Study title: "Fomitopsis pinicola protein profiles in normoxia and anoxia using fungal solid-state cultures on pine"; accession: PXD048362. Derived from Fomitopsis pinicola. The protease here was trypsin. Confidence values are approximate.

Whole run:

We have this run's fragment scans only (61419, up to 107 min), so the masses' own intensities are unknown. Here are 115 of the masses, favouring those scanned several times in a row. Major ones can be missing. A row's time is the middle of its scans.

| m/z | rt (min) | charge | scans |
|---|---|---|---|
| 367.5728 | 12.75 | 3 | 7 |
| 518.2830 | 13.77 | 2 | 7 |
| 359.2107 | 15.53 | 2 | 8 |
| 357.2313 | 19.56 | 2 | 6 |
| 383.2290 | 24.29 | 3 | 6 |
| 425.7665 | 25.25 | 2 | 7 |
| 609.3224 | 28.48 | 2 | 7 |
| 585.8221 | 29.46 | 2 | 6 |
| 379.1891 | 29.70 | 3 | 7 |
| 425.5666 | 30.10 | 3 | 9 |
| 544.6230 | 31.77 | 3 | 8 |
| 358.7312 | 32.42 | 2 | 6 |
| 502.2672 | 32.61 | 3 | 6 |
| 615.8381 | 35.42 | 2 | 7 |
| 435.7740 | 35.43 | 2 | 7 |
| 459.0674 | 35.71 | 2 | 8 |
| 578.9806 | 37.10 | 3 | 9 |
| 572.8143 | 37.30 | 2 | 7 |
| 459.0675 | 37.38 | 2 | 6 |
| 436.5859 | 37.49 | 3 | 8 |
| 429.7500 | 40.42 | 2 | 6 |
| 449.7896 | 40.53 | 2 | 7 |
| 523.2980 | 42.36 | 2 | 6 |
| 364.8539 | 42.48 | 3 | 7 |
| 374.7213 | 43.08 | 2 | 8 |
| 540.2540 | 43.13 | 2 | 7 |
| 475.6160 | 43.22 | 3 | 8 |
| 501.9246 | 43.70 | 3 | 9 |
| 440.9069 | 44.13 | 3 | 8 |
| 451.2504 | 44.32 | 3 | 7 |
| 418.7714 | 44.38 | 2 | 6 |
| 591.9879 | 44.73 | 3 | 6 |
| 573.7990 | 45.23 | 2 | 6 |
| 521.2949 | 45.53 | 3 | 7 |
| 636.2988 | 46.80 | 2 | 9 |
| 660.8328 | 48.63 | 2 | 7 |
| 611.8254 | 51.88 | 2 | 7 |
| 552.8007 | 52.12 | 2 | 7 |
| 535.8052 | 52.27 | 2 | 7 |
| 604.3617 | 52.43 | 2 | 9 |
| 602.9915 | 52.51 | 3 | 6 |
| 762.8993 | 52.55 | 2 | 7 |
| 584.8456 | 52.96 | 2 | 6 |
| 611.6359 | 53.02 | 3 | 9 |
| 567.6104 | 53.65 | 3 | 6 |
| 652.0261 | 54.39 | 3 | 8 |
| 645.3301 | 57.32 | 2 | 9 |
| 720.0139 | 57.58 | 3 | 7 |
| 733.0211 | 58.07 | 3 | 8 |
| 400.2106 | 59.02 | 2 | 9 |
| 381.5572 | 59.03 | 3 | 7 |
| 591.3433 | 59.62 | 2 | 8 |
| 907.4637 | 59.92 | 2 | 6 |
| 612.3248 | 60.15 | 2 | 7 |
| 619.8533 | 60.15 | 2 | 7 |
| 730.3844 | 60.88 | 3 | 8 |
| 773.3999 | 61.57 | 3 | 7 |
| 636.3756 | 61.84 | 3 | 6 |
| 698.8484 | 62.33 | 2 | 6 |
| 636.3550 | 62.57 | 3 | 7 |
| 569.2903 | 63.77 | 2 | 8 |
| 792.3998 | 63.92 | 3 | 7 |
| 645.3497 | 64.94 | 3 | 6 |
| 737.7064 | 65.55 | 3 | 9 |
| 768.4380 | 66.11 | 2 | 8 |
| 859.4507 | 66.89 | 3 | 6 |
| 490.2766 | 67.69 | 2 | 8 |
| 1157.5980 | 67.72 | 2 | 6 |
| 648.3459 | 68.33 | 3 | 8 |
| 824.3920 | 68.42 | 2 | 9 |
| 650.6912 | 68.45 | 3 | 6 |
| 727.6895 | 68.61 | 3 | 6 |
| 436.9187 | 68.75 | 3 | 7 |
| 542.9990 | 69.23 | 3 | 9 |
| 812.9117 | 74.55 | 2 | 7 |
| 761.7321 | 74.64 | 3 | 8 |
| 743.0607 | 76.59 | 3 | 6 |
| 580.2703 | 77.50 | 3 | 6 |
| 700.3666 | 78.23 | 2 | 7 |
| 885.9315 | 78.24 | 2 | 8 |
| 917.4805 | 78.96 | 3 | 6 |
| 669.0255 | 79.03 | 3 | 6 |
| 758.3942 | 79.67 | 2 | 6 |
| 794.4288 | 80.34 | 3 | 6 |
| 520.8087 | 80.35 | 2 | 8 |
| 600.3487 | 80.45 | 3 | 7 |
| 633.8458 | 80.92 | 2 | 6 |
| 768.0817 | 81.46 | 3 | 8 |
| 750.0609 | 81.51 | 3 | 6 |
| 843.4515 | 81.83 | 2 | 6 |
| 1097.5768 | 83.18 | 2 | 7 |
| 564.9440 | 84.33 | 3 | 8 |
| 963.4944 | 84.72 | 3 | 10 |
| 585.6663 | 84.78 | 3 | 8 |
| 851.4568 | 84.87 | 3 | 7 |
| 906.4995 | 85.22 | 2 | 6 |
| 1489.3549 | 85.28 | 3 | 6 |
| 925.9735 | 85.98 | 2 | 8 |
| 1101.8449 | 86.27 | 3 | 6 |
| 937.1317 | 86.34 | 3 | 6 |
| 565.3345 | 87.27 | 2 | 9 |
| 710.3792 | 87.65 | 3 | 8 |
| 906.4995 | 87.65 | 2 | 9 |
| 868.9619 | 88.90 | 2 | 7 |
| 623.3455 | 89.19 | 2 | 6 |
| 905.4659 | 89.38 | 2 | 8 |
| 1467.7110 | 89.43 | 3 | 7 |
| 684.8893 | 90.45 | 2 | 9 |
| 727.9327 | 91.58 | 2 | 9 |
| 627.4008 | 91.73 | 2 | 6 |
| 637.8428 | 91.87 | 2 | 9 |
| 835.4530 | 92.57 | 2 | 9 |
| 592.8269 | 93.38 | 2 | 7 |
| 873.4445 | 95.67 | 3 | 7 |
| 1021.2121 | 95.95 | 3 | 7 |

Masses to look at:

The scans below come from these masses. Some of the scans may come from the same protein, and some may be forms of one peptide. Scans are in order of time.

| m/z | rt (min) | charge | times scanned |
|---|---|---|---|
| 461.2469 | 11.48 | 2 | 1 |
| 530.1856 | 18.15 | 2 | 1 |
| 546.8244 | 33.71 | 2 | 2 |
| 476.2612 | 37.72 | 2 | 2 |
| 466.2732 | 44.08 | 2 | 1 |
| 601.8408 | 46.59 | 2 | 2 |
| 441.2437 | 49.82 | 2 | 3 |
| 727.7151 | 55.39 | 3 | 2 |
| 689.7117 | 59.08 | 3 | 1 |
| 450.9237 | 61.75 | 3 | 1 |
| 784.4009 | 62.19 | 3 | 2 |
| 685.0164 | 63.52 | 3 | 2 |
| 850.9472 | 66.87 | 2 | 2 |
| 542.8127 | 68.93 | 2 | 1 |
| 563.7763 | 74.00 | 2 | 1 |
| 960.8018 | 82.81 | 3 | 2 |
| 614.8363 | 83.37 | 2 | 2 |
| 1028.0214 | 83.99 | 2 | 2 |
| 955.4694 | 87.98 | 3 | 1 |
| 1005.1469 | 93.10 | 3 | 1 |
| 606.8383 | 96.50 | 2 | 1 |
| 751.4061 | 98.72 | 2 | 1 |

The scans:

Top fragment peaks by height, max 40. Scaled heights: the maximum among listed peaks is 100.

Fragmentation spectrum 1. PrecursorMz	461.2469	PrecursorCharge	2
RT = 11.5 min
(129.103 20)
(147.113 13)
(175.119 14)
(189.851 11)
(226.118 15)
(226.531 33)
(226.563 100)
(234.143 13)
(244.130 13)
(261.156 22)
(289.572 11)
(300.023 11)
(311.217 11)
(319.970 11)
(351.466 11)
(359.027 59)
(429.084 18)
Top hit: no confident match

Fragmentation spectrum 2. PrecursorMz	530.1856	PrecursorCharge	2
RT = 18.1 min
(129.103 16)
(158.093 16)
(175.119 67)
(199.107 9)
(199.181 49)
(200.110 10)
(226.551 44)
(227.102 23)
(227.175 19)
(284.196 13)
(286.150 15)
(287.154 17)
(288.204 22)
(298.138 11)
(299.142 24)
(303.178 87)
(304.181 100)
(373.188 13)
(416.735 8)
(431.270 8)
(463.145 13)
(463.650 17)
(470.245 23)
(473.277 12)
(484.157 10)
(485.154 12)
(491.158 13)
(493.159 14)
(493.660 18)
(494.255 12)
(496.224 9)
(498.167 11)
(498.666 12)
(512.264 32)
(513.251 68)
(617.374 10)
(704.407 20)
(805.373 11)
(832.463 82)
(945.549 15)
Top hit: unassigned

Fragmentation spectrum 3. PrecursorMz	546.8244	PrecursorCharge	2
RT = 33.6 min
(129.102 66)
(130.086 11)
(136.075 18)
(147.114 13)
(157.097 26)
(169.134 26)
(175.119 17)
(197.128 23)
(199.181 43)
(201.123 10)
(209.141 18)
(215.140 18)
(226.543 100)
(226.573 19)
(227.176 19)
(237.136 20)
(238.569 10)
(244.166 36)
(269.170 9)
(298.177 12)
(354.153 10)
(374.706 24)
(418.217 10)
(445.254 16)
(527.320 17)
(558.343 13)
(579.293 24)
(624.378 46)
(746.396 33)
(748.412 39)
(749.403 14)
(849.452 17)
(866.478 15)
Top hit: LLQNPPSVPK
Estimated confidence: 0.99
Interpreted peaks: y1-H2O 129.102 | y1-NH3 130.086 | y1 147.114 | a2 199.181 | b2 227.176 | y2 244.166 | y5 527.320 | y6 624.378 | y8-NH3 849.452 | y8 866.478

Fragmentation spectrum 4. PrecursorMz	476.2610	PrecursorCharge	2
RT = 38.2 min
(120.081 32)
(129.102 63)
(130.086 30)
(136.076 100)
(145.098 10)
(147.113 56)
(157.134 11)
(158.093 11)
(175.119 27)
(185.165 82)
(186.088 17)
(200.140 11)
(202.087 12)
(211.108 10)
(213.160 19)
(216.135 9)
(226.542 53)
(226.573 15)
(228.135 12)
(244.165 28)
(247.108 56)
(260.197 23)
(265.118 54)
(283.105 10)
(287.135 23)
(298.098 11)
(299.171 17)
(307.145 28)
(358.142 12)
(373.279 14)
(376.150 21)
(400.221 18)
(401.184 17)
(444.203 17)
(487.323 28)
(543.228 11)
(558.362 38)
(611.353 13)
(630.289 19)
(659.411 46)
Top hit: EYTANLLK
Estimated confidence: 0.99
Interpreted peaks: y1-H2O 129.102 | y1-NH3 130.086 | imm(Y) 136.076 | y1 147.113 | internal AN-CO 158.093 | internal AN 186.088 | internal NL-CO 200.140 | internal NL 228.135 | y4²⁺ 244.165 | y2 260.197 | a2 265.118 | internal TAN 287.135 | internal ANL 299.171 | y3 373.279 | b3-H2O 376.150 | internal TANL 400.221 | y4 487.323 | y5 558.362 | y6 659.411

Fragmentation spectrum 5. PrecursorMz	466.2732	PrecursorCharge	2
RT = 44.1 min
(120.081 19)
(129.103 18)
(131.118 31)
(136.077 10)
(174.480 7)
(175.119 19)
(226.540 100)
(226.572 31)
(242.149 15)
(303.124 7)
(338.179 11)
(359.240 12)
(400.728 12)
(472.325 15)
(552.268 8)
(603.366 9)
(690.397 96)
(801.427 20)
Top hit: LQSMLLAR
Estimated confidence: 0.99
Interpreted peaks: y1 175.119 | b2 242.149 | y3 359.240 | y7-H2O²⁺ 400.728 | y4 472.325 | y5 603.366 | y6 690.397 | y7-NH3 801.427

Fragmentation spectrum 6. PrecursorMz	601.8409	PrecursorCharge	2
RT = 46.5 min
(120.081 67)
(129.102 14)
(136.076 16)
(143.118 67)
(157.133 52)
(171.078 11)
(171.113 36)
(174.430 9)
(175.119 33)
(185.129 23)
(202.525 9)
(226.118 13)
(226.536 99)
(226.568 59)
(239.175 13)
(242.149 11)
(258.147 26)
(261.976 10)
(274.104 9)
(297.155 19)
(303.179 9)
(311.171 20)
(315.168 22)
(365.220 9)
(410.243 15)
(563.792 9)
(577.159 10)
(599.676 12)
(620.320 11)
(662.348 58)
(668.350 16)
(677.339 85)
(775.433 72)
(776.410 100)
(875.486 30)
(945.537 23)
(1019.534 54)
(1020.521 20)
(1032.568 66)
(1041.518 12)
Top hit: AVSGIISETVAR
Estimated confidence: 0.99
Interpreted peaks: a2 143.118 | b2 171.113 | y1 175.119 | b3 258.147 | b4-H2O 297.155 | b4 315.168 | b5-H2O 410.243 | y6 662.348 | y7 775.433 | y9 945.537 | y10 1032.568
Likely interfering peptide: ALGSVVGTAC(cam)LR (2+), giving b2 185.129 | b3 242.149 | y5 620.320 | y6 677.339 | y7 776.410 | y10 1019.534

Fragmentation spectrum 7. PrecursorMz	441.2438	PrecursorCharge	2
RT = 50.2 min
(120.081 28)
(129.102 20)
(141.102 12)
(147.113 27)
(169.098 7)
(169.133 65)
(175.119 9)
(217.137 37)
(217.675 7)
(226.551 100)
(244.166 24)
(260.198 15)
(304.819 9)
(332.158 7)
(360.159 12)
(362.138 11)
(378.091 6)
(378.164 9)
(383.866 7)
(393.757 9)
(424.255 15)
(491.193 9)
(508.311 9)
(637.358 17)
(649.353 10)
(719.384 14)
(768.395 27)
Top hit: LMETFIK
Estimated confidence: 0.90
Interpreted peaks: imm(F) 120.081 | y1-H2O 129.102 | y1 147.113 | a2 217.137 | y2 260.198 | internal ETF-H2O 360.159 | internal MET 362.138 | internal ETF 378.164 | y4 508.311 | y5 637.358 | y6 768.395

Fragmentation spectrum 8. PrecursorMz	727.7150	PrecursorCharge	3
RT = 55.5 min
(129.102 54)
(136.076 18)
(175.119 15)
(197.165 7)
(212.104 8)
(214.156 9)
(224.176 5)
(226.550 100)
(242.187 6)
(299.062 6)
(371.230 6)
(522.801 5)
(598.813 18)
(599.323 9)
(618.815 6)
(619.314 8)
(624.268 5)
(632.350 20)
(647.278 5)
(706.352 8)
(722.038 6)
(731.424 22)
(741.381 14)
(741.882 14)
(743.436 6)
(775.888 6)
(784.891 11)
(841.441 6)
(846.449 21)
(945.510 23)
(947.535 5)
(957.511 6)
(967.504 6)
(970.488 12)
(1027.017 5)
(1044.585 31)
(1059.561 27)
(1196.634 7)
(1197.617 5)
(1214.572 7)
Top hit: KLEELSPSTHNVDVPNVFR
Estimated confidence: 0.99
Interpreted peaks: y1 175.119 | internal PN 212.104 | b2-H2O 224.176 | b2 242.187 | b3 371.230 | y10²⁺ 598.813 | b11²⁺ 618.815 | b11²⁺ 13C 619.314 | y5 632.350 | prec-NH3³⁺ 722.038 | y6 731.424 | y13²⁺ 741.381 | y13²⁺ 13C 741.882 | y14-H2O²⁺ 775.888 | y14²⁺ 784.891 | y15²⁺ 841.441 | y7 846.449 | y8 945.510 | b9-H2O 967.504 | y17²⁺ 970.488 | y18²⁺ 1027.017 | y9 1059.561 | y10 1196.634

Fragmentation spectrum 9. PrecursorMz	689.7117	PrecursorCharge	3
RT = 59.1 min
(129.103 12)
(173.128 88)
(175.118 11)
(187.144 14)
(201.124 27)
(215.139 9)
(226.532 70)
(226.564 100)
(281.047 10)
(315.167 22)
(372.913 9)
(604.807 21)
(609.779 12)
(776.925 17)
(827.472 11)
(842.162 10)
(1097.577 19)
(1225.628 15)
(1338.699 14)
Top hit: TVNSLLTLQTNEQHLVTR
Estimated confidence: 0.90
Interpreted peaks: a2 173.128 | y1 175.118 | internal LT-CO 187.144 | b2 201.124 | internal LT 215.139 | b3 315.167 | y10-NH3²⁺ 604.807 | y13²⁺ 776.925 | y9 1097.577 | y10 1225.628 | y11 1338.699

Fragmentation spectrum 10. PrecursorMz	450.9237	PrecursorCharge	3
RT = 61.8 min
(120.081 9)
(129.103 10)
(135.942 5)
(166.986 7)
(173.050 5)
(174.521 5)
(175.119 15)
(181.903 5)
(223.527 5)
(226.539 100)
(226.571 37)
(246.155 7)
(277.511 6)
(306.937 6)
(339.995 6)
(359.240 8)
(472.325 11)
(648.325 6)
Compared with scan 5, the neutral mass is about 419.22 Da heavier. The peaks in common include scan 5's y1, y3 and y4.
Top hit: SGFKLQSMLLAR
Estimated confidence: 0.90
Interpreted peaks: imm(F) 120.081 | y1 175.119 | y2 246.155 | y3 359.240 | y4 472.325

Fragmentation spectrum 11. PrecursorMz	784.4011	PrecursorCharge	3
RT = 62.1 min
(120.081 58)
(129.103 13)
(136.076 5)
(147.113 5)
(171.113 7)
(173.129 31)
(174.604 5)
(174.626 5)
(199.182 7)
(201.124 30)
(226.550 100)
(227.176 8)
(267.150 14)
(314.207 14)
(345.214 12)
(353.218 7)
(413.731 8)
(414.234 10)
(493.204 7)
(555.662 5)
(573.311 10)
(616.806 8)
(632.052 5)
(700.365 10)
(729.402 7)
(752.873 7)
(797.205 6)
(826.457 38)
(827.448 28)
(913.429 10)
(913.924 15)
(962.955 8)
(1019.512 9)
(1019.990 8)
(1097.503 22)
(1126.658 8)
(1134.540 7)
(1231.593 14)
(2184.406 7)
Top hit: SIILVDQDVAYYRDPNGSPTK
Estimated confidence: 0.90
Interpreted peaks: y1-H2O 129.103 | imm(Y) 136.076 | y1 147.113 | a2 173.129 | b2 201.124 | b3 314.207 | y3 345.214 | y4-H2O 414.234 | y7 700.365 | y16²⁺ 913.429 | y16²⁺ 13C 913.924 | y17²⁺ 962.955

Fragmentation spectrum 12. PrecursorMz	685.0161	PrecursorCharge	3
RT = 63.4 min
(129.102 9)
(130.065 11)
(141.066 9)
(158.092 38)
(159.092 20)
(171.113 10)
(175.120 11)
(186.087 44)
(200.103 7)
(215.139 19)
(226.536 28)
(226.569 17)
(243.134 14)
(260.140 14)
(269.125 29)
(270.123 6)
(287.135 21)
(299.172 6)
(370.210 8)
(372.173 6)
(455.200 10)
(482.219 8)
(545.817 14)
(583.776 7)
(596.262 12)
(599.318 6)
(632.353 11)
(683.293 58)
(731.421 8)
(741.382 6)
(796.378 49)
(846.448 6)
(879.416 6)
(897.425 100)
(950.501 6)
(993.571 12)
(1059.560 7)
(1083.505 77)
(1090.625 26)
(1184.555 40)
Compared with scan 8, the neutral mass is about 128.10 Da lighter. Recurring here: scan 8's y1, y5, y6, y7, y9 and y13²⁺. Shifted by that mass: scan 8's b3 to 243.134 (b2 here).
Top hit: LEELSPSTHNVDVPNVFR
Estimated confidence: 0.90
Interpreted peaks: y1-NH3 158.092 | y1 175.120 | a2 215.139 | b2 243.134 | b3 372.173 | y5 632.353 | y6 731.421 | y13²⁺ 741.382 | y7 846.448 | y9 1059.560
Likely interfering peptide: NATWTLSNFC(cam)R (2+), giving b2 186.087 | b3 287.135 | y3 482.219 | y4 596.262 | y5 683.293 | y6 796.378 | y7 897.425 | y8 1083.505 | y9 1184.555

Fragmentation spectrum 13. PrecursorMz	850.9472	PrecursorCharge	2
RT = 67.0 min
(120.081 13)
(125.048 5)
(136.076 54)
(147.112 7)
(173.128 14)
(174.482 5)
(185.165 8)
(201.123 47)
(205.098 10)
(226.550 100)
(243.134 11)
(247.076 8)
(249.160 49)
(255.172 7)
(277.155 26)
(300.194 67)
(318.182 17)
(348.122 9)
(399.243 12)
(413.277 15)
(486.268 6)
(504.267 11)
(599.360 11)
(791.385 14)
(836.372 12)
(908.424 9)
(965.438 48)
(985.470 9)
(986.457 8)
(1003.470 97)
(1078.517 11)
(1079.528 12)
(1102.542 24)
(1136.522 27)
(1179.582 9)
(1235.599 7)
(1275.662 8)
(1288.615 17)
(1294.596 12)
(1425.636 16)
Top hit: TVVIWVPDSGNGTVEK
Estimated confidence: 0.90
Interpreted peaks: y1 147.112 | a2 173.128 | b2 201.123 | b3 300.194 | internal VIW 399.243 | b4 413.277 | b5 599.360 | y8 791.385 | y10-H2O 985.470 | y10-NH3 986.457 | y10 1003.470 | y11 1102.542 | y12 1288.615
Likely interfering peptide: YLMDTLGSSTEDLEK (2+), giving b2 277.155 | y4 504.267 | y8 908.424 | y9 965.438 | y11 1179.582 | y12 1294.596 | y13 1425.636

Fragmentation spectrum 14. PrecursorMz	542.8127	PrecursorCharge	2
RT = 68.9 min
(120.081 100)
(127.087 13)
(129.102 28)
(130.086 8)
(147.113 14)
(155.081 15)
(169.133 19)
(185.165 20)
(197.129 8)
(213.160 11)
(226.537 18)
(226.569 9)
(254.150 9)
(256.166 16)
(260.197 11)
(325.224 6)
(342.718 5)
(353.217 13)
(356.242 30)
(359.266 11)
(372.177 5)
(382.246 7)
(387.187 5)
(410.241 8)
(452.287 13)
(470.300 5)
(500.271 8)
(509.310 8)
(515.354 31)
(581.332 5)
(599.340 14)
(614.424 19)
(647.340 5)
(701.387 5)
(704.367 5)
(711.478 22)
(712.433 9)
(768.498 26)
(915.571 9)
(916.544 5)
Top hit: no peptide assigned
Several fragments fit a peptide of similar m/z: IVKEEIFGPVGVVIK (3+), giving y1 147.113 | b2 213.160 | y2 260.197 | y3 359.266 | b4 470.300 | y5 515.354 | b5 599.340 | y6 614.424 | y7 711.478 | y8 768.498 | y9 915.571

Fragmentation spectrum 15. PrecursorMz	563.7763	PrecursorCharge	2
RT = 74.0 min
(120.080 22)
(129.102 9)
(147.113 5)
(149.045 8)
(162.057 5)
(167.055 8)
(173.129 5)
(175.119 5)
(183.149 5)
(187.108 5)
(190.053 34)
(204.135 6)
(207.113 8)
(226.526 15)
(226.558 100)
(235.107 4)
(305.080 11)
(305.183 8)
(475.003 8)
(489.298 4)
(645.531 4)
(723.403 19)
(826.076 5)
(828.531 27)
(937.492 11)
Top hit: (ac)-M(ox)DVSFALTGK
Estimated confidence: 0.99
Interpreted peaks: imm(F) 120.080 | y1-H2O 129.102 | y1 147.113 | a1 162.057 | y2-NH3 187.108 | b1 190.053 | y2 204.135 | b2 305.080 | y3 305.183 | y5 489.298 | y7 723.403 | y9 937.492

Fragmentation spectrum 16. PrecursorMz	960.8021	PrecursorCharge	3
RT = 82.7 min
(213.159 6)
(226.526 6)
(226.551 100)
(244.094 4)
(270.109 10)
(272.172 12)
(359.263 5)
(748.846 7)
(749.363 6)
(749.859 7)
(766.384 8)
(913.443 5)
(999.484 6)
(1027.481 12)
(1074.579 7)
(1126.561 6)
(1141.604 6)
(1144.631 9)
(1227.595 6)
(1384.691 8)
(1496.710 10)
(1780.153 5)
Top hit: VLSPHLLM(ox)AYGGEPGDTVNFAEYVER
Estimated confidence: 0.90
Interpreted peaks: b2 213.159 | internal GGE 244.094 | internal PGD 270.109 | y13²⁺ 748.846 | y6 766.384 | y7 913.443 | y8 1027.481 | y9 1126.561 | b10 1141.604 | y10 1227.595 | b13 1384.691 | y13 1496.710

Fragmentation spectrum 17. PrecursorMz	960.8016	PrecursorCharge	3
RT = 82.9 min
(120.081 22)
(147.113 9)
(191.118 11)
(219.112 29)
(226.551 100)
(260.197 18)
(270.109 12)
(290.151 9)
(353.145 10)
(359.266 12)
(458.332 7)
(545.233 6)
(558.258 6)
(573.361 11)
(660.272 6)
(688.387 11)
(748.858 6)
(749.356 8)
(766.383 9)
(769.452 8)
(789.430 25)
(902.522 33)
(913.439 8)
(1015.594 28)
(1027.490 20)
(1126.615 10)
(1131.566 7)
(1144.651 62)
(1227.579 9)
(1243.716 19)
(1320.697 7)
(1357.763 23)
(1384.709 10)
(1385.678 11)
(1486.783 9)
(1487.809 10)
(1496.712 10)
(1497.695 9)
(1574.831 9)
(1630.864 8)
The same precursor as scan 16 and at about the same time. The peaks in common include that scan's b13, y6, y7, y8, y10, y13 and y13²⁺.
Top hit: VLSPHLLM(ox)AYGGEPGDTVNFAEYVER
Estimated confidence: 0.60
Other candidates: something unlisted [0.40]
Interpreted peaks: imm(F) 120.081 | y13²⁺ 748.858 | y6-NH3 749.356 | y6 766.383 | y7 913.439 | y8 1027.490 | y10 1227.579 | b13-CH4SO 1320.697 | b13 1384.709 | y13 1496.712
Likely interfering peptide: FAAGSENVELLTDDVVLK (2+), giving y1 147.113 | b2 219.112 | y2 260.197 | b3 290.151 | y3 359.266 | y5 573.361 | y6 688.387 | y8 902.522 | y10 1144.651 | y11 1243.716 | y12 1357.763 | y15 1630.864

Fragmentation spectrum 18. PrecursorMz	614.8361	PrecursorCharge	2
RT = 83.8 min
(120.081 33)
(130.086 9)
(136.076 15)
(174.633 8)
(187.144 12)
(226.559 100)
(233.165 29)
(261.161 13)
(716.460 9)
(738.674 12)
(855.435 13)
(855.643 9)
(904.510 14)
Top hit: IFLDM(ox)LGLYK
Estimated confidence: 0.60
Other candidates: something unlisted [0.40]
Interpreted peaks: imm(F) 120.081 | y1-NH3 130.086 | imm(Y) 136.076 | a2 233.165 | b2 261.161 | y7 855.435 | y8-CH4SO 904.510

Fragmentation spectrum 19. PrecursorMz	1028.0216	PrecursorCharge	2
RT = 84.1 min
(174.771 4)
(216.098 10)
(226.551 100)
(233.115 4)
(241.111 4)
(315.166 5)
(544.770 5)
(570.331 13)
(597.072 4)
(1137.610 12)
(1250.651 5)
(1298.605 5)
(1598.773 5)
Top hit: TNVAAC(cam)TSIGSFYLPQIGR
Estimated confidence: 0.90
Interpreted peaks: b2 216.098 | b3 315.166 | y5 570.331 | y10 1137.610 | y14 1598.773

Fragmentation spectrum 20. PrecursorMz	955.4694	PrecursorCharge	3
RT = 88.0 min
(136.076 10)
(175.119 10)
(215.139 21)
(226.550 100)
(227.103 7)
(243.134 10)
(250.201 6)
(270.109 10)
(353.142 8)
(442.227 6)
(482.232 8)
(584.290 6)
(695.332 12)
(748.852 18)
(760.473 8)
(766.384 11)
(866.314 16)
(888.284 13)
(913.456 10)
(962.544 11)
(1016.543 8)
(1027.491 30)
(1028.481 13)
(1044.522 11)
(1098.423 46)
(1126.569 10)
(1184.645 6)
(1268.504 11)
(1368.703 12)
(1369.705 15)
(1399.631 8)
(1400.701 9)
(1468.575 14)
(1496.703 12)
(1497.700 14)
Against scan 16, this peptide measures about 16.00 Da lighter. Shared peaks include that scan's y6, y7, y8, y9, y13 and y13²⁺. Moved by the same mass: that scan's b13 to 1368.703.
Top hit: VLSPHLLMAYGGEPGDTVNFAEYVER
Estimated confidence: 0.90
Interpreted peaks: imm(Y) 136.076 | y1 175.119 | internal PGD 270.109 | y5 695.332 | y13²⁺ 748.852 | b7 760.473 | y6 766.384 | y7 913.456 | b9 962.544 | y8 1027.491 | y9 1126.569 | b13 1368.703 | b13 13C 1369.705 | y12 1399.631 | y13 1496.703 | y13 13C 1497.700

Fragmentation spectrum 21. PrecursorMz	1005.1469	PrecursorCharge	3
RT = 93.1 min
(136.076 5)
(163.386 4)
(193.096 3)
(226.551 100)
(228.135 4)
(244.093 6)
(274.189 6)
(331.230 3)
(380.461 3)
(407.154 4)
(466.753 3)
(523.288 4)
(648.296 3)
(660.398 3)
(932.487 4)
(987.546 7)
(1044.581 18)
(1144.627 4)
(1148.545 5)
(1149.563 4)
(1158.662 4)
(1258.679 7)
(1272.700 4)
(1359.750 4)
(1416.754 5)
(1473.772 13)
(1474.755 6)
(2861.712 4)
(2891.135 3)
Top hit: NEYQLVNVDDGFLNLMTADGTAKDDVR
Estimated confidence: 0.60
Other candidates: something unlisted [0.40]
Interpreted peaks: imm(Y) 136.076 | b2 244.093 | y2 274.189 | b3 407.154 | b5 648.296 | y11 1148.545
Likely interfering peptide: GYTGKPINTIVNIGIGGSDLGPVMVTEALK (3+), giving y3 331.230 | y9 987.546 | b11 1144.627 | b12 1258.679

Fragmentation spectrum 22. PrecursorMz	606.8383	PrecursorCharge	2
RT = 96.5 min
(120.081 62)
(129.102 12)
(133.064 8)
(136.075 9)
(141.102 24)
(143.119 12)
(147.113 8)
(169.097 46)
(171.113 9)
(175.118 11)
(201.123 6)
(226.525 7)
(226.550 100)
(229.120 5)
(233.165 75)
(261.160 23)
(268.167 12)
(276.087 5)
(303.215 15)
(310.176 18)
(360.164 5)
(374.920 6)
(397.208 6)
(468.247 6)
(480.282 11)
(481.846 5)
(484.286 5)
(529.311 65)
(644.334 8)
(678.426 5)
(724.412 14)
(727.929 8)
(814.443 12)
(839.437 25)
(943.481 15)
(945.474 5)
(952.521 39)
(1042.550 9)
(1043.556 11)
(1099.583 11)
Top hit: IFLDMLGLYK
Estimated confidence: 0.99
Interpreted peaks: imm(F) 120.081 | y1-H2O 129.102 | imm(Y) 136.075 | internal LG-CO 143.119 | y1 147.113 | internal LG 171.113 | internal LD-CO 201.123 | internal LD 229.120 | a2 233.165 | b2 261.160 | y2 310.176 | y8-NH3²⁺ 468.247 | y4 480.282 | y6 724.412 | y7 839.437 | y8 952.521 | y9 1099.583

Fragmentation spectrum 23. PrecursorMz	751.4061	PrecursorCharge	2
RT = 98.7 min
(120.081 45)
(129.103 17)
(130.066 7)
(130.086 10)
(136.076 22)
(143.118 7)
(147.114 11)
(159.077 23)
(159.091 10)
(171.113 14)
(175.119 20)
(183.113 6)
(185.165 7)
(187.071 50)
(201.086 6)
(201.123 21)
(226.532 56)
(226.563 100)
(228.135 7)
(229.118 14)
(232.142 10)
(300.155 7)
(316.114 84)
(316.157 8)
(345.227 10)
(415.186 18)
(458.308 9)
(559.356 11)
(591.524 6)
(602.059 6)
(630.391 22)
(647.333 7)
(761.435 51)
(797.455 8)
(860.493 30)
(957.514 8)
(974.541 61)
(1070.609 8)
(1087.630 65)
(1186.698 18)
Top hit: DAEVLNVMATIIGR
Estimated confidence: 0.99
Interpreted peaks: internal IG-CO 143.118 | a2 159.077 | internal IG 171.113 | y1 175.119 | b2 187.071 | internal AE 201.086 | internal EV-CO 201.123 | internal LN 228.135 | internal EV 229.118 | y2 232.142 | internal AEV 300.155 | b3 316.114 | y3 345.227 | b4 415.186 | y4 458.308 | y5 559.356 | y6 630.391 | y7 761.435 | y8 860.493 | y9-NH3 957.514 | y9 974.541 | y10-NH3 1070.609 | y10 1087.630 | y11 1186.698

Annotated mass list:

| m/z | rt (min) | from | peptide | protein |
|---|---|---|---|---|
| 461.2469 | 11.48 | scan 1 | no label | - |
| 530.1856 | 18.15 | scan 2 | no label | - |
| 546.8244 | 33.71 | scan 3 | LLQNPPSVPK | SnoaL-like domain-containing protein (S8FRG4) |
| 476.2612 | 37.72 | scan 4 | EYTANLLK | Importin N-terminal domain-containing protein (S8ELB4) |
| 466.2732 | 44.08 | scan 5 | LQSMLLAR | Importin N-terminal domain-containing protein (S8ELB4) |
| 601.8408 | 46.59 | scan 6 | AVSGIISETVAR | Importin N-terminal domain-containing protein (S8ELB4) |
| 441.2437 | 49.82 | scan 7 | LMETFIK | Importin N-terminal domain-containing protein (S8ELB4) |
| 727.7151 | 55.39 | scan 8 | KLEELSPSTHNVDVPNVFR | Eukaryotic translation initiation factor 5A (S8FKJ4) |
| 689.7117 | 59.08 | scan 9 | TVNSLLTLQTNEQHLVTR | SnoaL-like domain-containing protein (S8FRG4) |
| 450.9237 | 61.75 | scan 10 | SGFKLQSMLLAR | Importin N-terminal domain-containing protein (S8ELB4) |
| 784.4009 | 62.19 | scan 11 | SIILVDQDVAYYRDPNGSPTK | SnoaL-like domain-containing protein (S8FRG4) |
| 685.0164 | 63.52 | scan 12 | LEELSPSTHNVDVPNVFR | Eukaryotic translation initiation factor 5A (S8FKJ4) |
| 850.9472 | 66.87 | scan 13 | TVVIWVPDSGNGTVEK | tyrosinase (S8EQQ2) |
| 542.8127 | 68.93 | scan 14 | no label | - |
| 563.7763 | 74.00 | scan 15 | (ac)-M(ox)DVSFALTGK | Proteasome subunit beta (S8FPX2) |
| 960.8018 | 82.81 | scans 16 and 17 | VLSPHLLM(ox)AYGGEPGDTVNFAEYVER | Proteasome subunit beta (S8FPX2) |
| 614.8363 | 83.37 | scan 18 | IFLDM(ox)LGLYK (uncertain) | Importin N-terminal domain-containing protein (S8ELB4), if the peptide is right |
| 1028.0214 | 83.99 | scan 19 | TNVAAC(cam)TSIGSFYLPQIGR | Importin N-terminal domain-containing protein (S8ELB4) |
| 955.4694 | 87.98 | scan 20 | VLSPHLLMAYGGEPGDTVNFAEYVER | Proteasome subunit beta (S8FPX2) |
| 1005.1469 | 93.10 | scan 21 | NEYQLVNVDDGFLNLMTADGTAKDDVR (uncertain) | Eukaryotic translation initiation factor 5A (S8FKJ4), if the peptide is right |
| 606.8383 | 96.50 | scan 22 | IFLDMLGLYK | Importin N-terminal domain-containing protein (S8ELB4) |
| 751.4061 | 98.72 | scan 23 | DAEVLNVMATIIGR | Importin N-terminal domain-containing protein (S8ELB4) |

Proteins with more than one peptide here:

- Scans 3, 9 and 11: 3 peptides of SnoaL-like domain-containing protein (FOMPIDRAFT_1046299, S8FRG4, Fomitopsis schrenkii). These scans cover residues 89-137 of its 185 residues.
- Scans 4, 5, 6, 7, 10, 19, 22 and 23: 8 peptides of Importin N-terminal domain-containing protein (FOMPIDRAFT_1012966, S8ELB4, Fomitopsis schrenkii). These scans cover residues 685-725, 749-755, 788-801, 929-940 and 973-980 of its 1068 residues. Scan 18 may belong here too.
- Scans 8 and 12: 2 peptides of Eukaryotic translation initiation factor 5A (FOMPIDRAFT_1051070, S8FKJ4, Fomitopsis schrenkii). These scans cover residues 72-90 of its 160 residues. Scan 21 may belong here too.
- Scans 15, 16 and 20: 2 peptides of Proteasome subunit beta (FOMPIDRAFT_150898, S8FPX2, Fomitopsis schrenkii). These scans cover residues 1-10 and 37-62 of its 194 residues. Scan 17 may belong here too.